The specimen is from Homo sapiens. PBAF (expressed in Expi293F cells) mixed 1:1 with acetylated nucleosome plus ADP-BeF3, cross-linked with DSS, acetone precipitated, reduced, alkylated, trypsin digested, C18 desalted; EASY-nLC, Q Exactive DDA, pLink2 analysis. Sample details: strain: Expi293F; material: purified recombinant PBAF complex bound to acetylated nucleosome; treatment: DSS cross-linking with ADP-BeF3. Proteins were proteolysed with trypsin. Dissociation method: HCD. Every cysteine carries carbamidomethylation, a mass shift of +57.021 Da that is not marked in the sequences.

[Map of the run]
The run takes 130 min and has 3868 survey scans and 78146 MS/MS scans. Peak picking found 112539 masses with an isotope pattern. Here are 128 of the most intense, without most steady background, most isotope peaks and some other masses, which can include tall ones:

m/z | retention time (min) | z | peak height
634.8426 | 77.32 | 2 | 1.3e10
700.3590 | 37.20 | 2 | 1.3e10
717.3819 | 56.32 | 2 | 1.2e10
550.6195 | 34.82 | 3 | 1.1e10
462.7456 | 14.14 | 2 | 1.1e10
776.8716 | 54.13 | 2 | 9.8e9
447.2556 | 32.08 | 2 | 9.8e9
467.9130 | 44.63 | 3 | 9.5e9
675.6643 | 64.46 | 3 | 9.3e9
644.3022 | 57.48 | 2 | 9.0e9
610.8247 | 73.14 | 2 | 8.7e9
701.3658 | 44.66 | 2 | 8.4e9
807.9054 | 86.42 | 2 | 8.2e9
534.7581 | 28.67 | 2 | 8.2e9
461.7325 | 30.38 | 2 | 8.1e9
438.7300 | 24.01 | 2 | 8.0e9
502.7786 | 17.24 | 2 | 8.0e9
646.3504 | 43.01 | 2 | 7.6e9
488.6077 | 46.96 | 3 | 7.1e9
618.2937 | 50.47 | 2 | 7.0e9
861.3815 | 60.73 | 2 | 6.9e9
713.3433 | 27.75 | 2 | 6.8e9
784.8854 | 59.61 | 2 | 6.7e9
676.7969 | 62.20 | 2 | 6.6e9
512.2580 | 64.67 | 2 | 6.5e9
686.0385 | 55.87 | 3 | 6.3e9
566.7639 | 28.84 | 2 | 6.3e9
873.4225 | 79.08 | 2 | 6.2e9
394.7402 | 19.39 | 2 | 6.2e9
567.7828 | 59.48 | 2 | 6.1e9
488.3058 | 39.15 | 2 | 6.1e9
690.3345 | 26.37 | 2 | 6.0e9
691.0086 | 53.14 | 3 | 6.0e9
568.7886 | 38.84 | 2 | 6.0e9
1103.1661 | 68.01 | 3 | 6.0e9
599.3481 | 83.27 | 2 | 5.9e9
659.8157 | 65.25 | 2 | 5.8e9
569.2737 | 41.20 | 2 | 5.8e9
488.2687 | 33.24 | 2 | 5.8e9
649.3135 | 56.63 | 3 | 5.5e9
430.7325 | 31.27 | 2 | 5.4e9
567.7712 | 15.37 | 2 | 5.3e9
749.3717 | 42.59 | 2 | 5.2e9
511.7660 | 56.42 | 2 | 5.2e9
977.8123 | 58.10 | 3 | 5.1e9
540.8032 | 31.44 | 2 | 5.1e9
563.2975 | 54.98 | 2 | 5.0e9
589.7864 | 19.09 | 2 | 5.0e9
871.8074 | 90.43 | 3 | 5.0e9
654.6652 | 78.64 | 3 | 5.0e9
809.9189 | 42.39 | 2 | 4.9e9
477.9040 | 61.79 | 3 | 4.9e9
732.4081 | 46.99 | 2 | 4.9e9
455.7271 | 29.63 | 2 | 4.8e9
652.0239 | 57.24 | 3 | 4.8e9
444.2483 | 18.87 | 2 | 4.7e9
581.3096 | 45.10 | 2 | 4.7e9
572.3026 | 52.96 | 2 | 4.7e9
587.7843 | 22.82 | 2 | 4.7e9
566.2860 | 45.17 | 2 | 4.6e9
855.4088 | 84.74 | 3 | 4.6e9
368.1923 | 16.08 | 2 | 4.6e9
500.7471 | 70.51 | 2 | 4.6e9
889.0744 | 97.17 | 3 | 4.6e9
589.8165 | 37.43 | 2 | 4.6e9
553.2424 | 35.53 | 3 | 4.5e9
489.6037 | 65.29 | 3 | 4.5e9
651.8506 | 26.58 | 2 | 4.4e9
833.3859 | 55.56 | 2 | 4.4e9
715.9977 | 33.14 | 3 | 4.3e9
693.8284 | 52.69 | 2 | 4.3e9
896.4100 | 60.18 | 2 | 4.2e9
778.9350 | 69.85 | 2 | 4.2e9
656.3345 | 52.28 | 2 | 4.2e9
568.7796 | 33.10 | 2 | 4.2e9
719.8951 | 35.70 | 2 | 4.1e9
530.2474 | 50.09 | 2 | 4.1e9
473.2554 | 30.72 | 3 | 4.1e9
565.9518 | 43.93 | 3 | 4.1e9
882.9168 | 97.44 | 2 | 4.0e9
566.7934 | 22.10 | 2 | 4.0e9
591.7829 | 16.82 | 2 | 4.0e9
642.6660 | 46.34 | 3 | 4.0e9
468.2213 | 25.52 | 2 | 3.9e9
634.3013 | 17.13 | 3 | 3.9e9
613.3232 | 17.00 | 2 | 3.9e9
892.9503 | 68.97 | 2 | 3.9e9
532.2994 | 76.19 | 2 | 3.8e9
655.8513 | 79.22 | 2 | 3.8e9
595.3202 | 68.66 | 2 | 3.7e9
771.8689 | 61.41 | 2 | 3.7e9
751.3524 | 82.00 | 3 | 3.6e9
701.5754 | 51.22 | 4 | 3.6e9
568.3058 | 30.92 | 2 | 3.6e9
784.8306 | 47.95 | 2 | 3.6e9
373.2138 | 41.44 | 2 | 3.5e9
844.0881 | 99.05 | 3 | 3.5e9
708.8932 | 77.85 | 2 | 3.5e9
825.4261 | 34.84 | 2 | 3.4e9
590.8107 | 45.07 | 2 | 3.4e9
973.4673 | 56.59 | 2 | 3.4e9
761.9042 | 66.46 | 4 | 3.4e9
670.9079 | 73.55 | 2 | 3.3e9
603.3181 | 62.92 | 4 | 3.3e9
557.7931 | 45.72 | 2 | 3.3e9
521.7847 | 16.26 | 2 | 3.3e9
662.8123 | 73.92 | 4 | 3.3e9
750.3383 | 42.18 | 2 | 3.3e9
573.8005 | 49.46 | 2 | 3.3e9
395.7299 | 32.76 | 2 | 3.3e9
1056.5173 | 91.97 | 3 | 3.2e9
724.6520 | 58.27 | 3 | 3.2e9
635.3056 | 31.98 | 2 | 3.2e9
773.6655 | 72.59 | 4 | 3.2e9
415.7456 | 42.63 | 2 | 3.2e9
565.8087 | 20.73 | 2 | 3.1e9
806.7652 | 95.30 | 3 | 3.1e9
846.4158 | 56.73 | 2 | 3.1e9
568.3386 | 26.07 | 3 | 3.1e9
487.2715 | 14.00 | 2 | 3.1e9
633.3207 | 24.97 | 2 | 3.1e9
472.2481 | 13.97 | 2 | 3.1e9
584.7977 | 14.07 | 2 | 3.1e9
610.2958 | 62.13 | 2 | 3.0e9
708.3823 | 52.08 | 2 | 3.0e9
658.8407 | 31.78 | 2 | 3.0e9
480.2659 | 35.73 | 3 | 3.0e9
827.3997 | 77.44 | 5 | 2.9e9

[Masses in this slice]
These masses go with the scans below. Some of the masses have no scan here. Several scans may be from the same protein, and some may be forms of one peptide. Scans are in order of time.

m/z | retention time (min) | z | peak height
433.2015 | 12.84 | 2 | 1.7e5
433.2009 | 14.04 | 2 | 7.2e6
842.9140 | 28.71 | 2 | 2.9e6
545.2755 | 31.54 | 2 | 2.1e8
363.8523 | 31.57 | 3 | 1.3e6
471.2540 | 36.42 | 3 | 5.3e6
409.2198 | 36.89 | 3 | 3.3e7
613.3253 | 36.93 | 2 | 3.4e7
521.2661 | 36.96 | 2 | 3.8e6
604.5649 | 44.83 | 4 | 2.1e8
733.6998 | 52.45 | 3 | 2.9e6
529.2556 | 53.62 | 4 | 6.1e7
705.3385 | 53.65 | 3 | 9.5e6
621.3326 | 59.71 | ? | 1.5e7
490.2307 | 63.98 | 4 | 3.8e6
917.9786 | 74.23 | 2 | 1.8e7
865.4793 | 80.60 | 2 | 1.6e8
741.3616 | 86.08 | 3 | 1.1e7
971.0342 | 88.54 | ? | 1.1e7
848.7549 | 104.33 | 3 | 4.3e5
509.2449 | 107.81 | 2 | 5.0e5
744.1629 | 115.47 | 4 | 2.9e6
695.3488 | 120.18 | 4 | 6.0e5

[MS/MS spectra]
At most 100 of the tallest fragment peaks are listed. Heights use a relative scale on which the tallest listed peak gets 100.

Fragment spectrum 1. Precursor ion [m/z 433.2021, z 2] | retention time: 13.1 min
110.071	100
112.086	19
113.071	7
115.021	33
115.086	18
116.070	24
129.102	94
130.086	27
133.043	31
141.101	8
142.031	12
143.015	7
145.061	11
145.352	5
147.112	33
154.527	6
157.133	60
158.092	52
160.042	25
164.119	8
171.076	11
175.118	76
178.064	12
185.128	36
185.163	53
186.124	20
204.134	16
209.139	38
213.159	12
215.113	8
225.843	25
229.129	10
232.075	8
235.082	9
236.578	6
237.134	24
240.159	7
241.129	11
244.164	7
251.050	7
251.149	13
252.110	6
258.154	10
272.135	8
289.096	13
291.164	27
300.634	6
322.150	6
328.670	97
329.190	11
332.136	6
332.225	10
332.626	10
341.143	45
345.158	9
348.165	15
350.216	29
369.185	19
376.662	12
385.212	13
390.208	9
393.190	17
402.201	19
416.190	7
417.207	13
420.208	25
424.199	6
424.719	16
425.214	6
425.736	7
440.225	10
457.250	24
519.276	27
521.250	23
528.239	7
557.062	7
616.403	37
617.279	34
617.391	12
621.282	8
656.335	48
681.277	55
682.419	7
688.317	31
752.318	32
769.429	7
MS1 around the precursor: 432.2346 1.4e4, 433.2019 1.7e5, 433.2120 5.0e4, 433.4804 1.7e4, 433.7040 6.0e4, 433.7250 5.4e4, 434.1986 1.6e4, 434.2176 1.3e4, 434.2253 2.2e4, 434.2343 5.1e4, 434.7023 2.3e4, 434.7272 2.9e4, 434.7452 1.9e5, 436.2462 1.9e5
Plausible peptides:
* LACQAM[Oxidation]R (0.99)
Protein: Microspherule protein 1 (MCRS1, Q96EZ8)
Ions assigned:
y1 +R 175.118
y2 +M[Oxidation] 322.150
y3 +A 393.190
y4 +Q 521.250
y5 +C 681.277
y5++ 341.143
y6 +A 752.318
y6++ 376.662
b2 +LA 185.128
b3 +C 345.158
y1-NH3 158.092
y2-CH4SO 258.154
y3-CH4SO 329.190
y4-CH4SO 457.250
y5-CH4SO 617.279
y5-NH3++ 332.626
y6-CH4SO 688.317
a2 157.133
prec-H2O++ 424.199
R-NH3 immonium 112.086
C(cam) immonium 133.043

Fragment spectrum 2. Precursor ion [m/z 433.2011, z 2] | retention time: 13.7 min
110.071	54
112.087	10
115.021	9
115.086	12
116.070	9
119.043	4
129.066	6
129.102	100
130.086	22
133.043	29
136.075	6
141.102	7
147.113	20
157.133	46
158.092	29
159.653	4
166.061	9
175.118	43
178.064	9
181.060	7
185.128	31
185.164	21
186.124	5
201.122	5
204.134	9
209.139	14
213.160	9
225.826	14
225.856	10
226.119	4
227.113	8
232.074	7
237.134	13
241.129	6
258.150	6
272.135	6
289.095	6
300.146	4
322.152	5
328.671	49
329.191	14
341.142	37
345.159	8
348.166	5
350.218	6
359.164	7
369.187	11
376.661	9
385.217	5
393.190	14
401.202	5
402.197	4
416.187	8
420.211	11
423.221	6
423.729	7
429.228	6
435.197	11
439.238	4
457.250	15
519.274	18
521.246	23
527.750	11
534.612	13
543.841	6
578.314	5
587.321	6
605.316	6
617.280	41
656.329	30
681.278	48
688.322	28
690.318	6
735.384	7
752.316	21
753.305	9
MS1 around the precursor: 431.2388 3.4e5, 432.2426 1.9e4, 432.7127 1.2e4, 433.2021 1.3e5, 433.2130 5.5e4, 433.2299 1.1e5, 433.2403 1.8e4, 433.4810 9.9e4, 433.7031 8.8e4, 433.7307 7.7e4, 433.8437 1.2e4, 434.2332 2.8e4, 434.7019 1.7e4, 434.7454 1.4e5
The same precursor as scan 1. Recurring here: that scan's y1, y2, y3, y4, y5, y5++, y6 and y6++.
Plausible peptides:
* LACQAM[Oxidation]R (0.99)
Protein: Microspherule protein 1 (MCRS1, Q96EZ8)
Ions assigned:
y1 +R 175.118
y2 +M[Oxidation] 322.152
y3 +A 393.190
y4 +Q 521.246
y5 +C 681.278
y5++ 341.142
y6 +A 752.316
y6++ 376.661
b2 +LA 185.128
b3 +C 345.159
y1-NH3 158.092
y3-CH4SO 329.191
y4-CH4SO 457.250
y5-CH4SO 617.280
a2 157.133
prec-CH4SO++ 401.202
R-NH3 immonium 112.087
C(cam) immonium 133.043

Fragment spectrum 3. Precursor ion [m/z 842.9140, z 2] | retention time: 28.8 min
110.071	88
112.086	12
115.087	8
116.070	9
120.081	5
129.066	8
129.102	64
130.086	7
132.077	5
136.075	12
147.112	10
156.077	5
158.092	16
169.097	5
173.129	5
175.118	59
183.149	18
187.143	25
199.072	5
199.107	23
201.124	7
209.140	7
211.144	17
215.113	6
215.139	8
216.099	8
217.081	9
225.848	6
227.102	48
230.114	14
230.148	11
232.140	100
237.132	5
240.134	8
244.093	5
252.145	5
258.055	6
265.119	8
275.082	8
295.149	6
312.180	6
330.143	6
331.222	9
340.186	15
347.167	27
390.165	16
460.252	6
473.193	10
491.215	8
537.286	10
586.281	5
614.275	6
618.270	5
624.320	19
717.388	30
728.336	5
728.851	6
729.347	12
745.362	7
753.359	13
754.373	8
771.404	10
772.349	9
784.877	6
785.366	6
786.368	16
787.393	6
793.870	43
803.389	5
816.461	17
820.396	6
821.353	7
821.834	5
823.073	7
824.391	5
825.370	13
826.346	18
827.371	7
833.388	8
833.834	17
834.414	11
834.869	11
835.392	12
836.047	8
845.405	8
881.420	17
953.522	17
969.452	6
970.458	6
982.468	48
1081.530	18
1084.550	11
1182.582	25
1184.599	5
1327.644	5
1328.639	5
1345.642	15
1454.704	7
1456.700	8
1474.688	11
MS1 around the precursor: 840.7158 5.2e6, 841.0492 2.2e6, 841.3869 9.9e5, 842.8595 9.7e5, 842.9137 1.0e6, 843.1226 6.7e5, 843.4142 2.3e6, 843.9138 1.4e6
Plausible peptides:
* LPEYTVTQESGPAHR (0.99)
Protein: RISC-loading complex subunit TARBP2 (TARBP2, Q15633)
Ions assigned:
y1 +R 175.118
y2 +H 312.180
y5 +GPA 537.286
y6 +S 624.320
y7 +E 753.359
y8 +Q 881.420
y9 +T 982.468
y10 +V 1081.530
y11 +T 1182.582
y12 +Y 1345.642
y13 +E 1474.688
y14++ +P 786.368
b2 +LP 211.144
b3 +E 340.186
y1-NH3 158.092
y2-NH3 295.149
y12-H2O 1327.644
y13-H2O++ 728.851
b5-H2O 586.281
a2 183.149
internal PEY 390.165
internal PEYT 491.215
H immonium 110.071
R-NH3 immonium 112.086
Y immonium 136.075
y12-H2O isotope 1328.639

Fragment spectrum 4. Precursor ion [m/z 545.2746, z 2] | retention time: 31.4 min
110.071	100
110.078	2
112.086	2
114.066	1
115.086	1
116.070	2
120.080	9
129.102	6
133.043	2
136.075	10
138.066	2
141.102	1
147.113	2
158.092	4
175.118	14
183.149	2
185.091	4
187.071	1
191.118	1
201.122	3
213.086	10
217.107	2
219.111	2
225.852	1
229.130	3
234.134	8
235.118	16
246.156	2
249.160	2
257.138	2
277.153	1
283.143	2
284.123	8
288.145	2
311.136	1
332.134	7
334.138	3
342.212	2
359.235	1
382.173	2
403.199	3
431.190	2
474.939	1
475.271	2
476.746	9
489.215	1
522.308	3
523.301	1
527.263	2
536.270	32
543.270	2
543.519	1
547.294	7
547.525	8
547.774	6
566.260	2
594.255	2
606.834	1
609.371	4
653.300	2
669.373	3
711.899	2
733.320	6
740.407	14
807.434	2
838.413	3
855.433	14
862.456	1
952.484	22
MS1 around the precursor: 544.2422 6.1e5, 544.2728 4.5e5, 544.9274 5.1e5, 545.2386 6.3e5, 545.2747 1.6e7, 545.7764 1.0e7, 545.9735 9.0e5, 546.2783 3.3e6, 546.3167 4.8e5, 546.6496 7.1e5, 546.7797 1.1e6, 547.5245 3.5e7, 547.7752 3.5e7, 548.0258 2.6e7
Plausible peptides:
* HPDAFYLAR (0.99)
Protein: Microspherule protein 1 (MCRS1, Q96EZ8)
Ions assigned:
y1 +R 175.118
y2 +A 246.156
y3 +L 359.235
y4 +Y 522.308
y5 +F 669.373
y6 +A 740.407
y7 +D 855.433
y8 +P 952.484
y8++ 476.746
b2 +HP 235.118
y1-NH3 158.092
y2-NH3 229.130
y3-NH3 342.212
y7-NH3 838.413
b2-H2O 217.107
b3-H2O 332.134
prec-H2O++ 536.270
internal PD-CO 185.091
internal DA 187.071
internal AF-CO 191.118
internal PD 213.086
internal AF 219.111
internal YL-CO 249.160
internal YL 277.153
internal FY-CO 283.143
internal PDA 284.123
internal FY 311.136
internal DAF 334.138
internal AFY 382.173
internal PDAF 431.190
internal PDAFY 594.255
H immonium 110.071
R-NH3 immonium 112.086
F immonium 120.080
Y immonium 136.075

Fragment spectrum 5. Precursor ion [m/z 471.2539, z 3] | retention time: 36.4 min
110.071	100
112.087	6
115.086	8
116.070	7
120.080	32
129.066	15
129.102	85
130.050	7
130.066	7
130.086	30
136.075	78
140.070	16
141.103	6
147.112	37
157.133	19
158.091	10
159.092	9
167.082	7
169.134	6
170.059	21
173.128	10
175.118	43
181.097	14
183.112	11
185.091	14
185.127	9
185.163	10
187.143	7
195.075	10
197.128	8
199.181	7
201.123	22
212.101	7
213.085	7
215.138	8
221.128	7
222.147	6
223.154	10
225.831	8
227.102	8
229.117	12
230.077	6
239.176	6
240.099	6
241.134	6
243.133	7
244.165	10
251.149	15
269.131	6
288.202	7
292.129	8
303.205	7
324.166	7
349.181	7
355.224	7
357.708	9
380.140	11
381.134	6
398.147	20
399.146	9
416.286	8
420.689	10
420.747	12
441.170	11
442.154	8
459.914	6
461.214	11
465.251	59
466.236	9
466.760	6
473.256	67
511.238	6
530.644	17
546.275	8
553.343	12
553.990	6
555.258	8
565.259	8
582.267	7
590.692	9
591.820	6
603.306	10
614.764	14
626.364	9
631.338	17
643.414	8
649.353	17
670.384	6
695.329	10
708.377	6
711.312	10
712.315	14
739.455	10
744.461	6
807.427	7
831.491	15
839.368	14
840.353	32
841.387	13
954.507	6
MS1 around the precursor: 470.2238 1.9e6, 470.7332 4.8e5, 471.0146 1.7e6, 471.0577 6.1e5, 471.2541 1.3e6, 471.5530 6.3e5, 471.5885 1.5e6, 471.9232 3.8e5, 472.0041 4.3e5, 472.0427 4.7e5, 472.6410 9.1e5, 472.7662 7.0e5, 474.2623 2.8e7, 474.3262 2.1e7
Plausible peptides:
* QTNDLTSVHLGVK (0.95)
Protein: Microspherule protein 1 (MCRS1, Q96EZ8)
Ions assigned:
y1 +K 147.112
y3 +GV 303.205
y4 +L 416.286
y5 +H 553.343
y7 +SV 739.455
y8++ +T 420.747
y11++ +NDL 591.820
y1-H2O 129.102
y1-NH3 130.086
b2-H2O 212.101
b2-NH3 213.085
b4-H2O 441.170
b4-NH3 442.154
b10-H2O++ 546.275
prec-H2O+++ 465.251
internal SVH 324.166
H immonium 110.071

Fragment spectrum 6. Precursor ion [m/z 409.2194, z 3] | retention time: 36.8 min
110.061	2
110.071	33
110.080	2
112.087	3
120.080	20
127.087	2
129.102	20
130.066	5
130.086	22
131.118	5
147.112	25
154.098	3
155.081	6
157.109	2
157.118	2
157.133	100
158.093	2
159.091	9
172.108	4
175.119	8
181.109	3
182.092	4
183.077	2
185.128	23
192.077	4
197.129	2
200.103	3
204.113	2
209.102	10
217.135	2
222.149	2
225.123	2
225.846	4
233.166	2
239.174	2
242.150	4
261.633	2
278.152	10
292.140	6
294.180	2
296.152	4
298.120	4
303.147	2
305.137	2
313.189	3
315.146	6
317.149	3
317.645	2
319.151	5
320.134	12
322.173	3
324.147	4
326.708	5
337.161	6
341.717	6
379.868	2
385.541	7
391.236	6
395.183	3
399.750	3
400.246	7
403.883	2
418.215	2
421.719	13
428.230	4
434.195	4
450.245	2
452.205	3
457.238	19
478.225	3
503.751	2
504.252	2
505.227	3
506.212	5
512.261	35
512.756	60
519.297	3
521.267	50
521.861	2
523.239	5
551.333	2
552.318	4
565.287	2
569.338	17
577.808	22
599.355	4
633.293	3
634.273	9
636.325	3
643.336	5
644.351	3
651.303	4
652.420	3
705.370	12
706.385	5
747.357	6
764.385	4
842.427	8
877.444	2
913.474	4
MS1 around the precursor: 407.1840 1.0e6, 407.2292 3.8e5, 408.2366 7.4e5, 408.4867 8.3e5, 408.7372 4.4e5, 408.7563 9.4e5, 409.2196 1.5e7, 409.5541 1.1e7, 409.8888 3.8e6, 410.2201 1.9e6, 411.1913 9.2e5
Plausible peptides:
* ALQAHWQLMK (0.99)
Protein: Microspherule protein 1 (MCRS1, Q96EZ8)
Ions assigned:
y1 +K 147.112
y2 +M 278.152
y3 +L 391.236
y4 +Q 519.297
y5 +W 705.370
y6 +H 842.427
y6++ 421.719
y7 +A 913.474
y7++ 457.238
y8++ +Q 521.267
y9++ +L 577.808
y9+++ 385.541
b2 +AL 185.128
b3 +Q 313.189
b7++ 418.215
y1-H2O 129.102
y1-NH3 130.086
y8-NH3++ 512.756
b5-NH3 504.252
a2 157.133
internal QA-CO 172.108
internal AH-CO 181.109
internal QA 200.103
internal AH 209.102
internal LQ 242.150
internal HW-CO 296.152
internal WQ 315.146
internal HW 324.147
internal QAH 337.161
internal AHW 395.183
internal WQL 428.230
internal LQAH 450.245
internal HWQ 452.205
internal QAHW 523.239
internal HWQL 565.287
H immonium 110.071
W immonium 159.091

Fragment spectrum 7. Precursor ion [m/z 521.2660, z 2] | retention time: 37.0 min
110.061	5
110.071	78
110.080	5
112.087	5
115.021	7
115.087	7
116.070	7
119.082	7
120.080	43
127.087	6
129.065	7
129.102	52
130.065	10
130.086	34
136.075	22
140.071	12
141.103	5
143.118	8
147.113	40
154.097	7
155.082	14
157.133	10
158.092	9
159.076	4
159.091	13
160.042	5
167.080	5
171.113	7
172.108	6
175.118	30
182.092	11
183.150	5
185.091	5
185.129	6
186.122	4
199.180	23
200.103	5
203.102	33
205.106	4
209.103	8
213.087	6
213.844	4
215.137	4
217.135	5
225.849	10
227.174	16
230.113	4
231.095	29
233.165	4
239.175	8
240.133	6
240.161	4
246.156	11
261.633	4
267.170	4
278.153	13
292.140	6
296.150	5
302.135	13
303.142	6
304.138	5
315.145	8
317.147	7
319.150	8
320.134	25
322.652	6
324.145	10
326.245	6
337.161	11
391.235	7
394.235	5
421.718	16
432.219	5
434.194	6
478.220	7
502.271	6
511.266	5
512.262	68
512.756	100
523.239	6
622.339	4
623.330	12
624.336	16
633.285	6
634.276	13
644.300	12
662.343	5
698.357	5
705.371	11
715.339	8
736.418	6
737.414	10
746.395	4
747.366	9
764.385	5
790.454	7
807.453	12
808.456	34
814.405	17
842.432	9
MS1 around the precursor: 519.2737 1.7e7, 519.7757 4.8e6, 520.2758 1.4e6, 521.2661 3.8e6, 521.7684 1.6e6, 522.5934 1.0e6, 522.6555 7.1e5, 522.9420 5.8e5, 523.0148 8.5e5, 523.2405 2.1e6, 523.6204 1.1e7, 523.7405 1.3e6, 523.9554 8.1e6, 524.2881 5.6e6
Compared with scan 6, this peptide measures about 184.12 Da lighter. Shared peaks include that scan's y1, y2, y3, y5, y6 and y6++.
Plausible peptides:
* QAHWQLMK (0.98)
Protein: Microspherule protein 1 (MCRS1, Q96EZ8)
Ions assigned:
y1 +K 147.113
y2 +M 278.153
y3 +L 391.235
y5 +WQ 705.371
y6 +H 842.432
y6++ 421.718
b2 +QA 200.103
b3 +H 337.161
b4 +W 523.239
b6 +QL 764.385
y1-H2O 129.102
y1-NH3 130.086
y4-NH3 502.271
b2-H2O 182.092
b3-H2O 319.150
b3-NH3 320.134
b5-H2O 633.285
b5-NH3 634.276
b5-H2O++ 317.147
a2 172.108
prec-H2O++ 512.262
prec-NH3++ 512.756
internal AH 209.103
internal HW-CO 296.150
internal WQ 315.145
internal HW 324.145
H immonium 110.071
W immonium 159.091

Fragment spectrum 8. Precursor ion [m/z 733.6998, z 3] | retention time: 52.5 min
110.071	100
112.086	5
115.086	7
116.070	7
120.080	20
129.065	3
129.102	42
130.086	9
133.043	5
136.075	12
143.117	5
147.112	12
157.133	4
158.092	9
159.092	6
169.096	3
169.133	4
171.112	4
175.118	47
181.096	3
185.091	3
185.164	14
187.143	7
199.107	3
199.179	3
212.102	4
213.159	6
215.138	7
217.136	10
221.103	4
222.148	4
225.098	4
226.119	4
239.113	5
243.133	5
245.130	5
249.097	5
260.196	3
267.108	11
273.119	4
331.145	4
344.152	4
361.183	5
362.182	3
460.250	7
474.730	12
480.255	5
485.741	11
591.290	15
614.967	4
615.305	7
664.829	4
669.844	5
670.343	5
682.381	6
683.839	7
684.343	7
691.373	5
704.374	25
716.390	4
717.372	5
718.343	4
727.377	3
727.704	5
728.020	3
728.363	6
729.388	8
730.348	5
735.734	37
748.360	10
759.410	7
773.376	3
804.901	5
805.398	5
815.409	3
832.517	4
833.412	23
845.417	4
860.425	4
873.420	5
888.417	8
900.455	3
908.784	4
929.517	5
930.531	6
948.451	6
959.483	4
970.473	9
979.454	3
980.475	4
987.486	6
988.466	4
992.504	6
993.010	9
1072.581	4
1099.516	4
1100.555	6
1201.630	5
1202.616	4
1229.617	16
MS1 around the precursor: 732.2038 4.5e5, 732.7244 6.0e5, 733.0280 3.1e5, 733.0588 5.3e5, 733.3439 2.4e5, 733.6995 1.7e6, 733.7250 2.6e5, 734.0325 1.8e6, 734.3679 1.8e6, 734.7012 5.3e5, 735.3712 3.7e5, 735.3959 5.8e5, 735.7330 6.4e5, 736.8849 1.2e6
Plausible peptides:
* LKDMRDEVLEHELMVADR (0.98)
Protein: Microspherule protein 1 (MCRS1, Q96EZ8)
Ions assigned:
y1 +R 175.118
y3 +AD 361.183
y3++ 181.096
y4 +V 460.250
y5 +M 591.290
y6 +L 704.374
y7 +E 833.412
y8 +H 970.473
y8++ 485.741
y9 +E 1099.516
y15+++ 614.967
y16++ +D 979.454
b7 888.417
b8 +V 987.486
b10 +LE 1229.617
b10++ 615.305
b11++ +H 683.839
b12++ +E 748.360
b13++ +L 804.901
y1-NH3 158.092
y2-NH3 273.119
y3-NH3 344.152
y7-H2O 815.409
a7 860.425
prec-H2O+++ 727.704
prec-NH3+++ 728.020
internal VA-CO 143.117
internal VA 171.112
internal VL-CO 185.164
internal VL 213.159
internal LE-CO 215.138
internal LM-CO 217.136
internal EH-CO 239.113
internal LE 243.133
internal LM 245.130
internal EH-H2O 249.097
internal EH 267.108
H immonium 110.071
R-NH3 immonium 112.086
b11++ isotope 684.343
b13++ isotope 805.398

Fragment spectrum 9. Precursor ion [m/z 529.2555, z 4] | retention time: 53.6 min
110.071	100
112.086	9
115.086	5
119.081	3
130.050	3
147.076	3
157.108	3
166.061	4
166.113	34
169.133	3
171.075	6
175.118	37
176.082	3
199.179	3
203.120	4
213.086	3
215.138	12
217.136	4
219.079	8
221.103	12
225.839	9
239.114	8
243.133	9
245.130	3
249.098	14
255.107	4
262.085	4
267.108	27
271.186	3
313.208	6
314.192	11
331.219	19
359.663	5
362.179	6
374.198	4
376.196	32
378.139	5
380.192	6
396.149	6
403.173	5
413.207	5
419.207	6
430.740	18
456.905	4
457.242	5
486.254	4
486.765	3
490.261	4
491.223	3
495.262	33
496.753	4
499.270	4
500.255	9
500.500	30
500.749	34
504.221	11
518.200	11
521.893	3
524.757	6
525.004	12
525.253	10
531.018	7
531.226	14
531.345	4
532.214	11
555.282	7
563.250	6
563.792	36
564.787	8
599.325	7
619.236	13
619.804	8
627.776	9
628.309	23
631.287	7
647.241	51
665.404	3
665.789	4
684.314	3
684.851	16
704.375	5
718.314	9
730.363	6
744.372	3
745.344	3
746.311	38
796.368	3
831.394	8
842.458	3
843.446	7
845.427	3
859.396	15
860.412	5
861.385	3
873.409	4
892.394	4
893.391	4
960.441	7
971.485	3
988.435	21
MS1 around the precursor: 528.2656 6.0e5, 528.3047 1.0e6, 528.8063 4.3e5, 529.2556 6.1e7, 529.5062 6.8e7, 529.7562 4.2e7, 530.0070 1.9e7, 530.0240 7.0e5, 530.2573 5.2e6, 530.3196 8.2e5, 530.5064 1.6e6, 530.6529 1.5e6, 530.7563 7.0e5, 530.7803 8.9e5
Plausible peptides:
* DMRDEVLEHELMVADRR (0.99)
Protein: Microspherule protein 1 (MCRS1, Q96EZ8)
Ions assigned:
y1 +R 175.118
y2 +R 331.219
y2++ 166.113
y6++ 374.198
y7++ +L 430.740
y8++ +E 495.262
y9++ +H 563.792
y9+++ 376.196
y10++ +E 628.309
y10+++ 419.207
y11++ +L 684.851
y11+++ 456.905
y16++++ 500.500
b3 +DMR 403.173
b4 +D 518.200
b5 +E 647.241
b6 +V 746.311
b7 +L 859.396
b8 +E 988.435
b9++ +H 563.250
b10++ +E 627.776
b11++ +L 684.314
b15++ 892.394
y1-H2O 157.108
y2-H2O 313.208
y2-NH3 314.192
y4-H2O 499.270
y4-NH3 500.255
y5-NH3 599.325
y6-NH3 730.363
y7-H2O 842.458
y7-NH3 843.446
y8-H2O++ 486.254
y9-NH3++ 555.282
y10-NH3++ 619.804
a2 219.079
a6 718.314
a7 831.394
a8 960.441
prec-H2O++++ 524.757
prec-NH3++++ 525.004
internal LE-CO 215.138
internal LM-CO 217.136
internal EH-CO 239.114
internal LE 243.133
internal LM 245.130
internal EH-H2O 249.098
internal EH 267.108
internal LEH-H2O 362.179
internal EHE-H2O 378.139
internal LEH 380.192
internal EHE 396.149
internal MRDE 532.214
H immonium 110.071
R-NH3 immonium 112.086
y11+++ isotope 457.242
y16++++ isotope 500.749
prec-NH3++++ isotope 525.253

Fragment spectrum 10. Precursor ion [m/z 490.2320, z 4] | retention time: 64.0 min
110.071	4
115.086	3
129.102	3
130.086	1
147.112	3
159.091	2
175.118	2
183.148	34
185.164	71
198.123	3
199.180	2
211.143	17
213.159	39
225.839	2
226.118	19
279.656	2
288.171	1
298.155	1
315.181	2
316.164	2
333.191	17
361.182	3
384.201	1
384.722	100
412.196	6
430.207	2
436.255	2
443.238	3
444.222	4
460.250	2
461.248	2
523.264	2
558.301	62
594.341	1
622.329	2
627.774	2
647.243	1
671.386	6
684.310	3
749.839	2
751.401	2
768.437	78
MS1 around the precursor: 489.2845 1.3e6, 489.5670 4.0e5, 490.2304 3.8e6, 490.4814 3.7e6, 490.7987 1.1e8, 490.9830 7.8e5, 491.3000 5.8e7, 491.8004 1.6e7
Against scan 9, this peptide measures about 156.09 Da lighter. The peaks in common include scan 9's b5, b10++, b11++ and y1.
Plausible peptides:
* DMRDEVLEHELMVADR (0.90)
Protein: Microspherule protein 1 (MCRS1, Q96EZ8)
Ions assigned:
y1 +R 175.118
y3 +AD 361.182
y4 +V 460.250
b5 647.243
b7++ +VL 430.207
b10++ +EHE 627.774
b11++ +L 684.310
b12++ +M 749.839
H immonium 110.071

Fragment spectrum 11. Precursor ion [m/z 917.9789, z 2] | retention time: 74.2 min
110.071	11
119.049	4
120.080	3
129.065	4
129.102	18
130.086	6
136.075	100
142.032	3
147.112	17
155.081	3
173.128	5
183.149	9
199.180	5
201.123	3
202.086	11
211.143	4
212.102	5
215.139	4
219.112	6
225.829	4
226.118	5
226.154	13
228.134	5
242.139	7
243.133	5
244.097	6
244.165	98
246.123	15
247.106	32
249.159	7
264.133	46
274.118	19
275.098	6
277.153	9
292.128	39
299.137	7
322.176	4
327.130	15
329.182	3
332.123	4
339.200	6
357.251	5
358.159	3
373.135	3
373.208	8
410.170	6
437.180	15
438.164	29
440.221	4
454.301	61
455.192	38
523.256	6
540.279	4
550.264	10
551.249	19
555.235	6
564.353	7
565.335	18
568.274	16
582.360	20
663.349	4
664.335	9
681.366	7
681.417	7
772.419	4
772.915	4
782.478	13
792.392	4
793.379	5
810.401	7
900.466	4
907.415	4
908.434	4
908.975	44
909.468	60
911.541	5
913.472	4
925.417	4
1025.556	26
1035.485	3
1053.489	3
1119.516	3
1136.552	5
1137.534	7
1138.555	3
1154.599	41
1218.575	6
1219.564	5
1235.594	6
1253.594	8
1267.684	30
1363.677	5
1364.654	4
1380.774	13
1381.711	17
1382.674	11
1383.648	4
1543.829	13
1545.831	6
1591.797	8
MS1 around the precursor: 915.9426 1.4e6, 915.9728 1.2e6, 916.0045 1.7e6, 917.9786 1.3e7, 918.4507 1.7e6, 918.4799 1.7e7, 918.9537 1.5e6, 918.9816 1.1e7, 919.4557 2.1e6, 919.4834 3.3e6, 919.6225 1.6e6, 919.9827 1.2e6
Plausible peptides:
* QYYLLEDQTVQPLPK (0.99)
Protein: Microspherule protein 1 (MCRS1, Q96EZ8)
Ions assigned:
y1 +K 147.112
y2 +P 244.165
y3 +L 357.251
y4 +P 454.301
y5 +Q 582.360
y7 +TV 782.478
y9 +DQ 1025.556
y10 +E 1154.599
y11 +L 1267.684
y12 +L 1380.774
y13 +Y 1543.829
y13++ 772.419
b2 +QY 292.128
b3 +Y 455.192
b4 +L 568.274
b6 +LE 810.401
b7 +D 925.417
b8 +Q 1053.489
b10 +TV 1253.594
b13 +QPL 1591.797
y1-H2O 129.102
y1-NH3 130.086
y2-H2O 226.154
y5-NH3 565.335
b2-H2O 274.118
b2-NH3 275.098
b3-H2O 437.180
b3-NH3 438.164
b4-H2O 550.264
b4-NH3 551.249
b5-H2O 663.349
b5-NH3 664.335
b6-H2O 792.392
b6-NH3 793.379
b7-H2O 907.415
b8-H2O 1035.485
b10-H2O 1235.594
a2 264.133
a4 540.279
prec-H2O++ 908.975
prec-NH3++ 909.468
internal TV-CO 173.128
internal PL-CO 183.149
internal TV 201.123
internal PL 211.143
internal LE-CO 215.139
internal QP 226.118
internal VQ 228.134
internal LE 243.133
internal YL-CO 249.159
internal YL 277.153
internal YY-CO 299.137
internal YY 327.130
internal QTV 329.182
internal QPL 339.200
internal LED 358.159
internal EDQ 373.135
Y immonium 136.075
y13++ isotope 772.915

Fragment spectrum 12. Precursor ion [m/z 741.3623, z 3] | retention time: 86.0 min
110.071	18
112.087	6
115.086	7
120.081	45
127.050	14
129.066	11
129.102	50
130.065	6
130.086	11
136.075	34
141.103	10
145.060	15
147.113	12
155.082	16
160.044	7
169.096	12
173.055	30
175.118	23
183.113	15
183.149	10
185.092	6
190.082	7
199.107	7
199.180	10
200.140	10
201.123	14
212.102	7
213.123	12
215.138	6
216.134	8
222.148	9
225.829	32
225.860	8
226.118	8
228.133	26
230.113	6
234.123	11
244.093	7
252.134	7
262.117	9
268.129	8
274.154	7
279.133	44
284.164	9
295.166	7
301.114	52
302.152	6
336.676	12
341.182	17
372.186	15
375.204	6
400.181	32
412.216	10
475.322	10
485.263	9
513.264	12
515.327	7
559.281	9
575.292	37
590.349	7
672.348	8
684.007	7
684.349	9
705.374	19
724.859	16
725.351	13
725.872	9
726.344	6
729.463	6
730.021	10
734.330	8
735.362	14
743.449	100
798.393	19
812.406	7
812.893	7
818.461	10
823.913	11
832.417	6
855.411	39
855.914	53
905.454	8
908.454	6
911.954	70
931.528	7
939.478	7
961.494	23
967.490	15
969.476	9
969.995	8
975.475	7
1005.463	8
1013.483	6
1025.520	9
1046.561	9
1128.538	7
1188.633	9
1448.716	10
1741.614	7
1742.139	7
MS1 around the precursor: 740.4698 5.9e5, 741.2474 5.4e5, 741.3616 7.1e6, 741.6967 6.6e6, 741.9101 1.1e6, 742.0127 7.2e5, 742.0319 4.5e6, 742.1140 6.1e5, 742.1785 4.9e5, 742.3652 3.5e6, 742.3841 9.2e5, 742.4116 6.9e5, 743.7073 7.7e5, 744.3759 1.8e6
Plausible peptides:
* GDQVLNFSDAEDLIDDSKLK (0.99)
Protein: Microspherule protein 1 (MCRS1, Q96EZ8)
Ions assigned:
y1 +K 147.113
y4 +SKL 475.322
y5 +D 590.349
y6 +D 705.374
y7 +I 818.461
y9 +DL 1046.561
y13 1448.716
y13++ 724.859
y14++ +F 798.393
y15++ +N 855.411
y16++ +L 911.954
y17++ +V 961.494
y18++ +Q 1025.520
b2 +GD 173.055
b3 +Q 301.114
b4 +V 400.181
b5 +L 513.264
y1-H2O 129.102
y1-NH3 130.086
a2 145.060
a4 372.186
prec-H2O+++ 735.362
internal LNF 375.204
F immonium 120.081
y15++ isotope 855.914

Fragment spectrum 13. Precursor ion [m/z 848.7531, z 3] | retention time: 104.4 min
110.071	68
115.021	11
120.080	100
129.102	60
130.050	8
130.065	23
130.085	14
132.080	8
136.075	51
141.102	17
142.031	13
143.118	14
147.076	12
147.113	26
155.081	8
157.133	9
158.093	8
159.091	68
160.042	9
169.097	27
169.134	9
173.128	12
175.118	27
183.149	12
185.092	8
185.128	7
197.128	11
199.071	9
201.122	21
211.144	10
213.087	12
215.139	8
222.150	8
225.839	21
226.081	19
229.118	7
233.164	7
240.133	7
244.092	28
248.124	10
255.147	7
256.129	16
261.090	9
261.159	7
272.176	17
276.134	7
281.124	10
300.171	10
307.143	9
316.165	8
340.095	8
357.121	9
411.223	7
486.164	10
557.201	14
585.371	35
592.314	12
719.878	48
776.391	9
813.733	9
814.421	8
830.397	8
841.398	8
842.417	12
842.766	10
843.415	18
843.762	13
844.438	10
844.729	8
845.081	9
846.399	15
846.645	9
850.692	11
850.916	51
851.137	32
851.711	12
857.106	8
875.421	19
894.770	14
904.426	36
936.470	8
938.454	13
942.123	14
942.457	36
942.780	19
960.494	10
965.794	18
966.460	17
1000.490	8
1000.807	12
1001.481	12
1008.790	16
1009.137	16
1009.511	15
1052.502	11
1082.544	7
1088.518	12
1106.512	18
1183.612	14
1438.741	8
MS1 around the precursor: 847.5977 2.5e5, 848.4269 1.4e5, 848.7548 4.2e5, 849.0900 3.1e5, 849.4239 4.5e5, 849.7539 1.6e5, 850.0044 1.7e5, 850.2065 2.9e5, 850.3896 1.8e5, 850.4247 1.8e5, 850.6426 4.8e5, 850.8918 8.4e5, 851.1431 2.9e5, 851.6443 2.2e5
Plausible peptides:
* FLQTEDSWVPASPDTGLDPLTVR (0.35)
Protein: Ribonuclease P protein subunit p25-like protein (RPP25L, Q8N5L8), if the peptide is right
Ions assigned:
y1 +R 175.118
y5 585.371
y11 1183.612
y11++ 592.314
y14 +PAS 1438.741
y14++ 719.878
b2 +FL 261.159
b9 1106.512
y1-NH3 158.093
b9-H2O 1088.518
a2 233.164
prec-H2O+++ 842.766
internal PAS 256.129
F immonium 120.080
W immonium 159.091

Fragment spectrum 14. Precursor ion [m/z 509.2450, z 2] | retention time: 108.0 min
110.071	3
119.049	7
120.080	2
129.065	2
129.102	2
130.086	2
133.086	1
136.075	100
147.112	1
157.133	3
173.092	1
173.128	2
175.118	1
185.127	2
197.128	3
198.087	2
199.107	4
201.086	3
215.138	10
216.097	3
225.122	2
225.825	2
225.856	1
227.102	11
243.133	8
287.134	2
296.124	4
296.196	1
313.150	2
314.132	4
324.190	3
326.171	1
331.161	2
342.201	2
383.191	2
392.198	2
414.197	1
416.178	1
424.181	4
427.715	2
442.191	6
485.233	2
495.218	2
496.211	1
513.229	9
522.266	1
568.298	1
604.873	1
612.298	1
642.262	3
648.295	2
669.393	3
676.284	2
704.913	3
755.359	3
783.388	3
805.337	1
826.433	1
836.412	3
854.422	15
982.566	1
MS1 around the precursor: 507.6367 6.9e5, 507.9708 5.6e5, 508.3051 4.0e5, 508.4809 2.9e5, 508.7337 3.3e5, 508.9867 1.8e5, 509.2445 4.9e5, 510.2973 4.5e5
Plausible peptides: none found

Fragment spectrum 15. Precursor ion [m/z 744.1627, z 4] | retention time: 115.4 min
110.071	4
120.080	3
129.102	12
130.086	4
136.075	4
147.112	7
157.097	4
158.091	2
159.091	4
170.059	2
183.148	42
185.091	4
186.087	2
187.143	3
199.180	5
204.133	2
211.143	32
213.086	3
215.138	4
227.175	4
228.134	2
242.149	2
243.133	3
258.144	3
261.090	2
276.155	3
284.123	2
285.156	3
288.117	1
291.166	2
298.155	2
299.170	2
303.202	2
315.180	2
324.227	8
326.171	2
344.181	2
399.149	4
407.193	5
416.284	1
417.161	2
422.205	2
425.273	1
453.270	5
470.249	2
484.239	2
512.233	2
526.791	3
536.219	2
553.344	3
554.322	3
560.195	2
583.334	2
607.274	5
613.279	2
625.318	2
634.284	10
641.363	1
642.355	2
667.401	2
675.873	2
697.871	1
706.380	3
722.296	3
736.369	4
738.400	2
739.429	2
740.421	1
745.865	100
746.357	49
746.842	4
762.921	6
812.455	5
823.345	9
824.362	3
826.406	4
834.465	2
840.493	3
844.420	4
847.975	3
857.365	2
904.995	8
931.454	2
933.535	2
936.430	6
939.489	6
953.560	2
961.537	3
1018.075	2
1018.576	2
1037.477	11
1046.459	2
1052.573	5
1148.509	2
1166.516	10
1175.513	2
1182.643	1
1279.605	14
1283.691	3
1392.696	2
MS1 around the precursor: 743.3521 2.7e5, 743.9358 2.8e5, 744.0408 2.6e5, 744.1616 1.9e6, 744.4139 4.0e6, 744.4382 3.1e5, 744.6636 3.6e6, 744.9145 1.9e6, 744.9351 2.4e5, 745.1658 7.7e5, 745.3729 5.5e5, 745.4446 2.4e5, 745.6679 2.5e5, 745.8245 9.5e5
Compared with scan 5, this peptide measures about 1561.88 Da heavier. The peaks in common include that scan's y1, y3, y4 and y5.
Plausible peptides:
* WKPADDLLLINAVLQTNDLTSVHLGVK (0.99)
Protein: Microspherule protein 1 (MCRS1, Q96EZ8)
Ions assigned:
y1 +K 147.112
y3 +GV 303.202
y4 +L 416.284
y5 +H 553.344
y8 +TSV 840.493
y11 +NDL 1182.643
y12 +T 1283.691
y12++ 642.355
y13++ +Q 706.380
y14++ +L 762.921
y15++ +V 812.455
y16++ +A 847.975
y17++ +N 904.995
y18++ +I 961.537
y18+++ 641.363
y19++ +L 1018.075
b2 +WK 315.180
b7 826.406
b8 +L 939.489
b8++ 470.249
b9 +L 1052.573
b9++ 526.791
b10++ +I 583.334
b12++ +NA 675.873
y1-H2O 129.102
y1-NH3 130.086
y13-NH3++ 697.871
b2-NH3 298.155
H immonium 110.071
W immonium 159.091
y19++ isotope 1018.576

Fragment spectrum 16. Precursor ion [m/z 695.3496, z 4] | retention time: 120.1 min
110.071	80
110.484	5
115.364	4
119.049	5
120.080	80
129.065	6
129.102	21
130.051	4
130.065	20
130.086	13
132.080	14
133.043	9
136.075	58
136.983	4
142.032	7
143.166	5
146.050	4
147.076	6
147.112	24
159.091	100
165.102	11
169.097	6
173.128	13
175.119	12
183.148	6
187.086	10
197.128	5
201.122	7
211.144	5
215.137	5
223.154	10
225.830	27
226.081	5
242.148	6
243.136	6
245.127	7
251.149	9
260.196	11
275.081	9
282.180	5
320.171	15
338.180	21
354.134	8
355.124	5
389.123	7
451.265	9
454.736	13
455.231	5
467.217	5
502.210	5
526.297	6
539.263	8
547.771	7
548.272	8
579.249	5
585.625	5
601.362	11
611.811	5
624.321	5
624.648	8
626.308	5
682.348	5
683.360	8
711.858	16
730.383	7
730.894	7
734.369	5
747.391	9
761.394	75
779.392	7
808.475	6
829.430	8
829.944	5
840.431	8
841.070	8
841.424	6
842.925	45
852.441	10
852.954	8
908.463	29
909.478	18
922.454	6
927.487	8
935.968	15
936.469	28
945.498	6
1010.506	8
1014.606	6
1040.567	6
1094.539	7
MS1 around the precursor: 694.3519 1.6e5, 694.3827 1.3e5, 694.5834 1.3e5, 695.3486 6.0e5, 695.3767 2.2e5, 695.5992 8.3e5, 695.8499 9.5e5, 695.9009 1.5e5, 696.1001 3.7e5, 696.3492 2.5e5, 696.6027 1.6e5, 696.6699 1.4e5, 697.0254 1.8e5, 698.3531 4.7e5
Plausible peptides:
* SIHIFDTLLHMGGVYWFCNNLIK (0.99)
Protein: Mediator of RNA polymerase II transcription subunit 24 (MED24, O75448)
Ions assigned:
y1 +K 147.112
y2 +I 260.196
y5 +NNL 601.362
y6 +C 761.394
y7 +F 908.463
y7++ 454.736
y8 +W 1094.539
y8++ 547.771
b2 +SI 201.122
b3 +H 338.180
b4 +I 451.265
b8 927.487
b9 +L 1040.567
b13++ 711.858
b15++ +VY 842.925
b16++ +W 935.968
b16+++ 624.321
y1-H2O 129.102
y1-NH3 130.086
y8-NH3++ 539.263
b3-H2O 320.171
b8-H2O 909.478
a2 173.128
internal TL-H2O 197.128
internal TL 215.137
internal IH-CO 223.154
internal IH 251.149
internal CN 275.081
internal CNN 389.123
H immonium 110.071
F immonium 120.080
C(cam) immonium 133.043
Y immonium 136.075
W immonium 159.091
y8++ isotope 548.272
b16++ isotope 936.469

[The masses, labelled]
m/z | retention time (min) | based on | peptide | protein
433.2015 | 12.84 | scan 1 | LACQAM[Oxidation]R | MCRS1
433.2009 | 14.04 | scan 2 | LACQAM[Oxidation]R | MCRS1
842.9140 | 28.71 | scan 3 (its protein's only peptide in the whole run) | LPEYTVTQESGPAHR | TARBP2 (rests on one peptide)
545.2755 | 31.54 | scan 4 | HPDAFYLAR | MCRS1
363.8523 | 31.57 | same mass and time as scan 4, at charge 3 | HPDAFYLAR | MCRS1
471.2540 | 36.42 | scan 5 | QTNDLTSVHLGVK | MCRS1
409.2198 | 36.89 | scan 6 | ALQAHWQLMK | MCRS1
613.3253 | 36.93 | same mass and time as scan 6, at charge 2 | ALQAHWQLMK | MCRS1
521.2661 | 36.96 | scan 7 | QAHWQLMK | MCRS1
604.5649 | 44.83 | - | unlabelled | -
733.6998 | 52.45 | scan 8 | LKDMRDEVLEHELMVADR | MCRS1
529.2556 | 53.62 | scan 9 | DMRDEVLEHELMVADRR | MCRS1
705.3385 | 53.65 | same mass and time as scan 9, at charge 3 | DMRDEVLEHELMVADRR | MCRS1
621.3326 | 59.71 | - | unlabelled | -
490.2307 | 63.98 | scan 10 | DMRDEVLEHELMVADR | MCRS1
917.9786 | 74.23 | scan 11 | QYYLLEDQTVQPLPK | MCRS1
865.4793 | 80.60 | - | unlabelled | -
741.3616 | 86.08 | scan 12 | GDQVLNFSDAEDLIDDSKLK | MCRS1
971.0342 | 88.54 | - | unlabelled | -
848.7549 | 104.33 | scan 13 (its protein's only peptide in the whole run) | FLQTEDSWVPASPDTGLDPLTVR (only a guess) | RPP25L, if the peptide is right (rests on one peptide)
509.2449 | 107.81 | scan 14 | unlabelled | -
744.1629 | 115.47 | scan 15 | WKPADDLLLINAVLQTNDLTSVHLGVK | MCRS1
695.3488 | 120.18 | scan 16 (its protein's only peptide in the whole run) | SIHIFDTLLHMGGVYWFCNNLIK | MED24 (rests on one peptide)

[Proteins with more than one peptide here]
- Scans 1, 2, 4, 5, 6, 7, 8, 9, 10, 11, 12 and 15: 11 peptides of Microspherule protein 1 (MCRS1, Q96EZ8). These scans cover residues 135-161, 187-193, 238-246 and 250-311 of its 462 residues.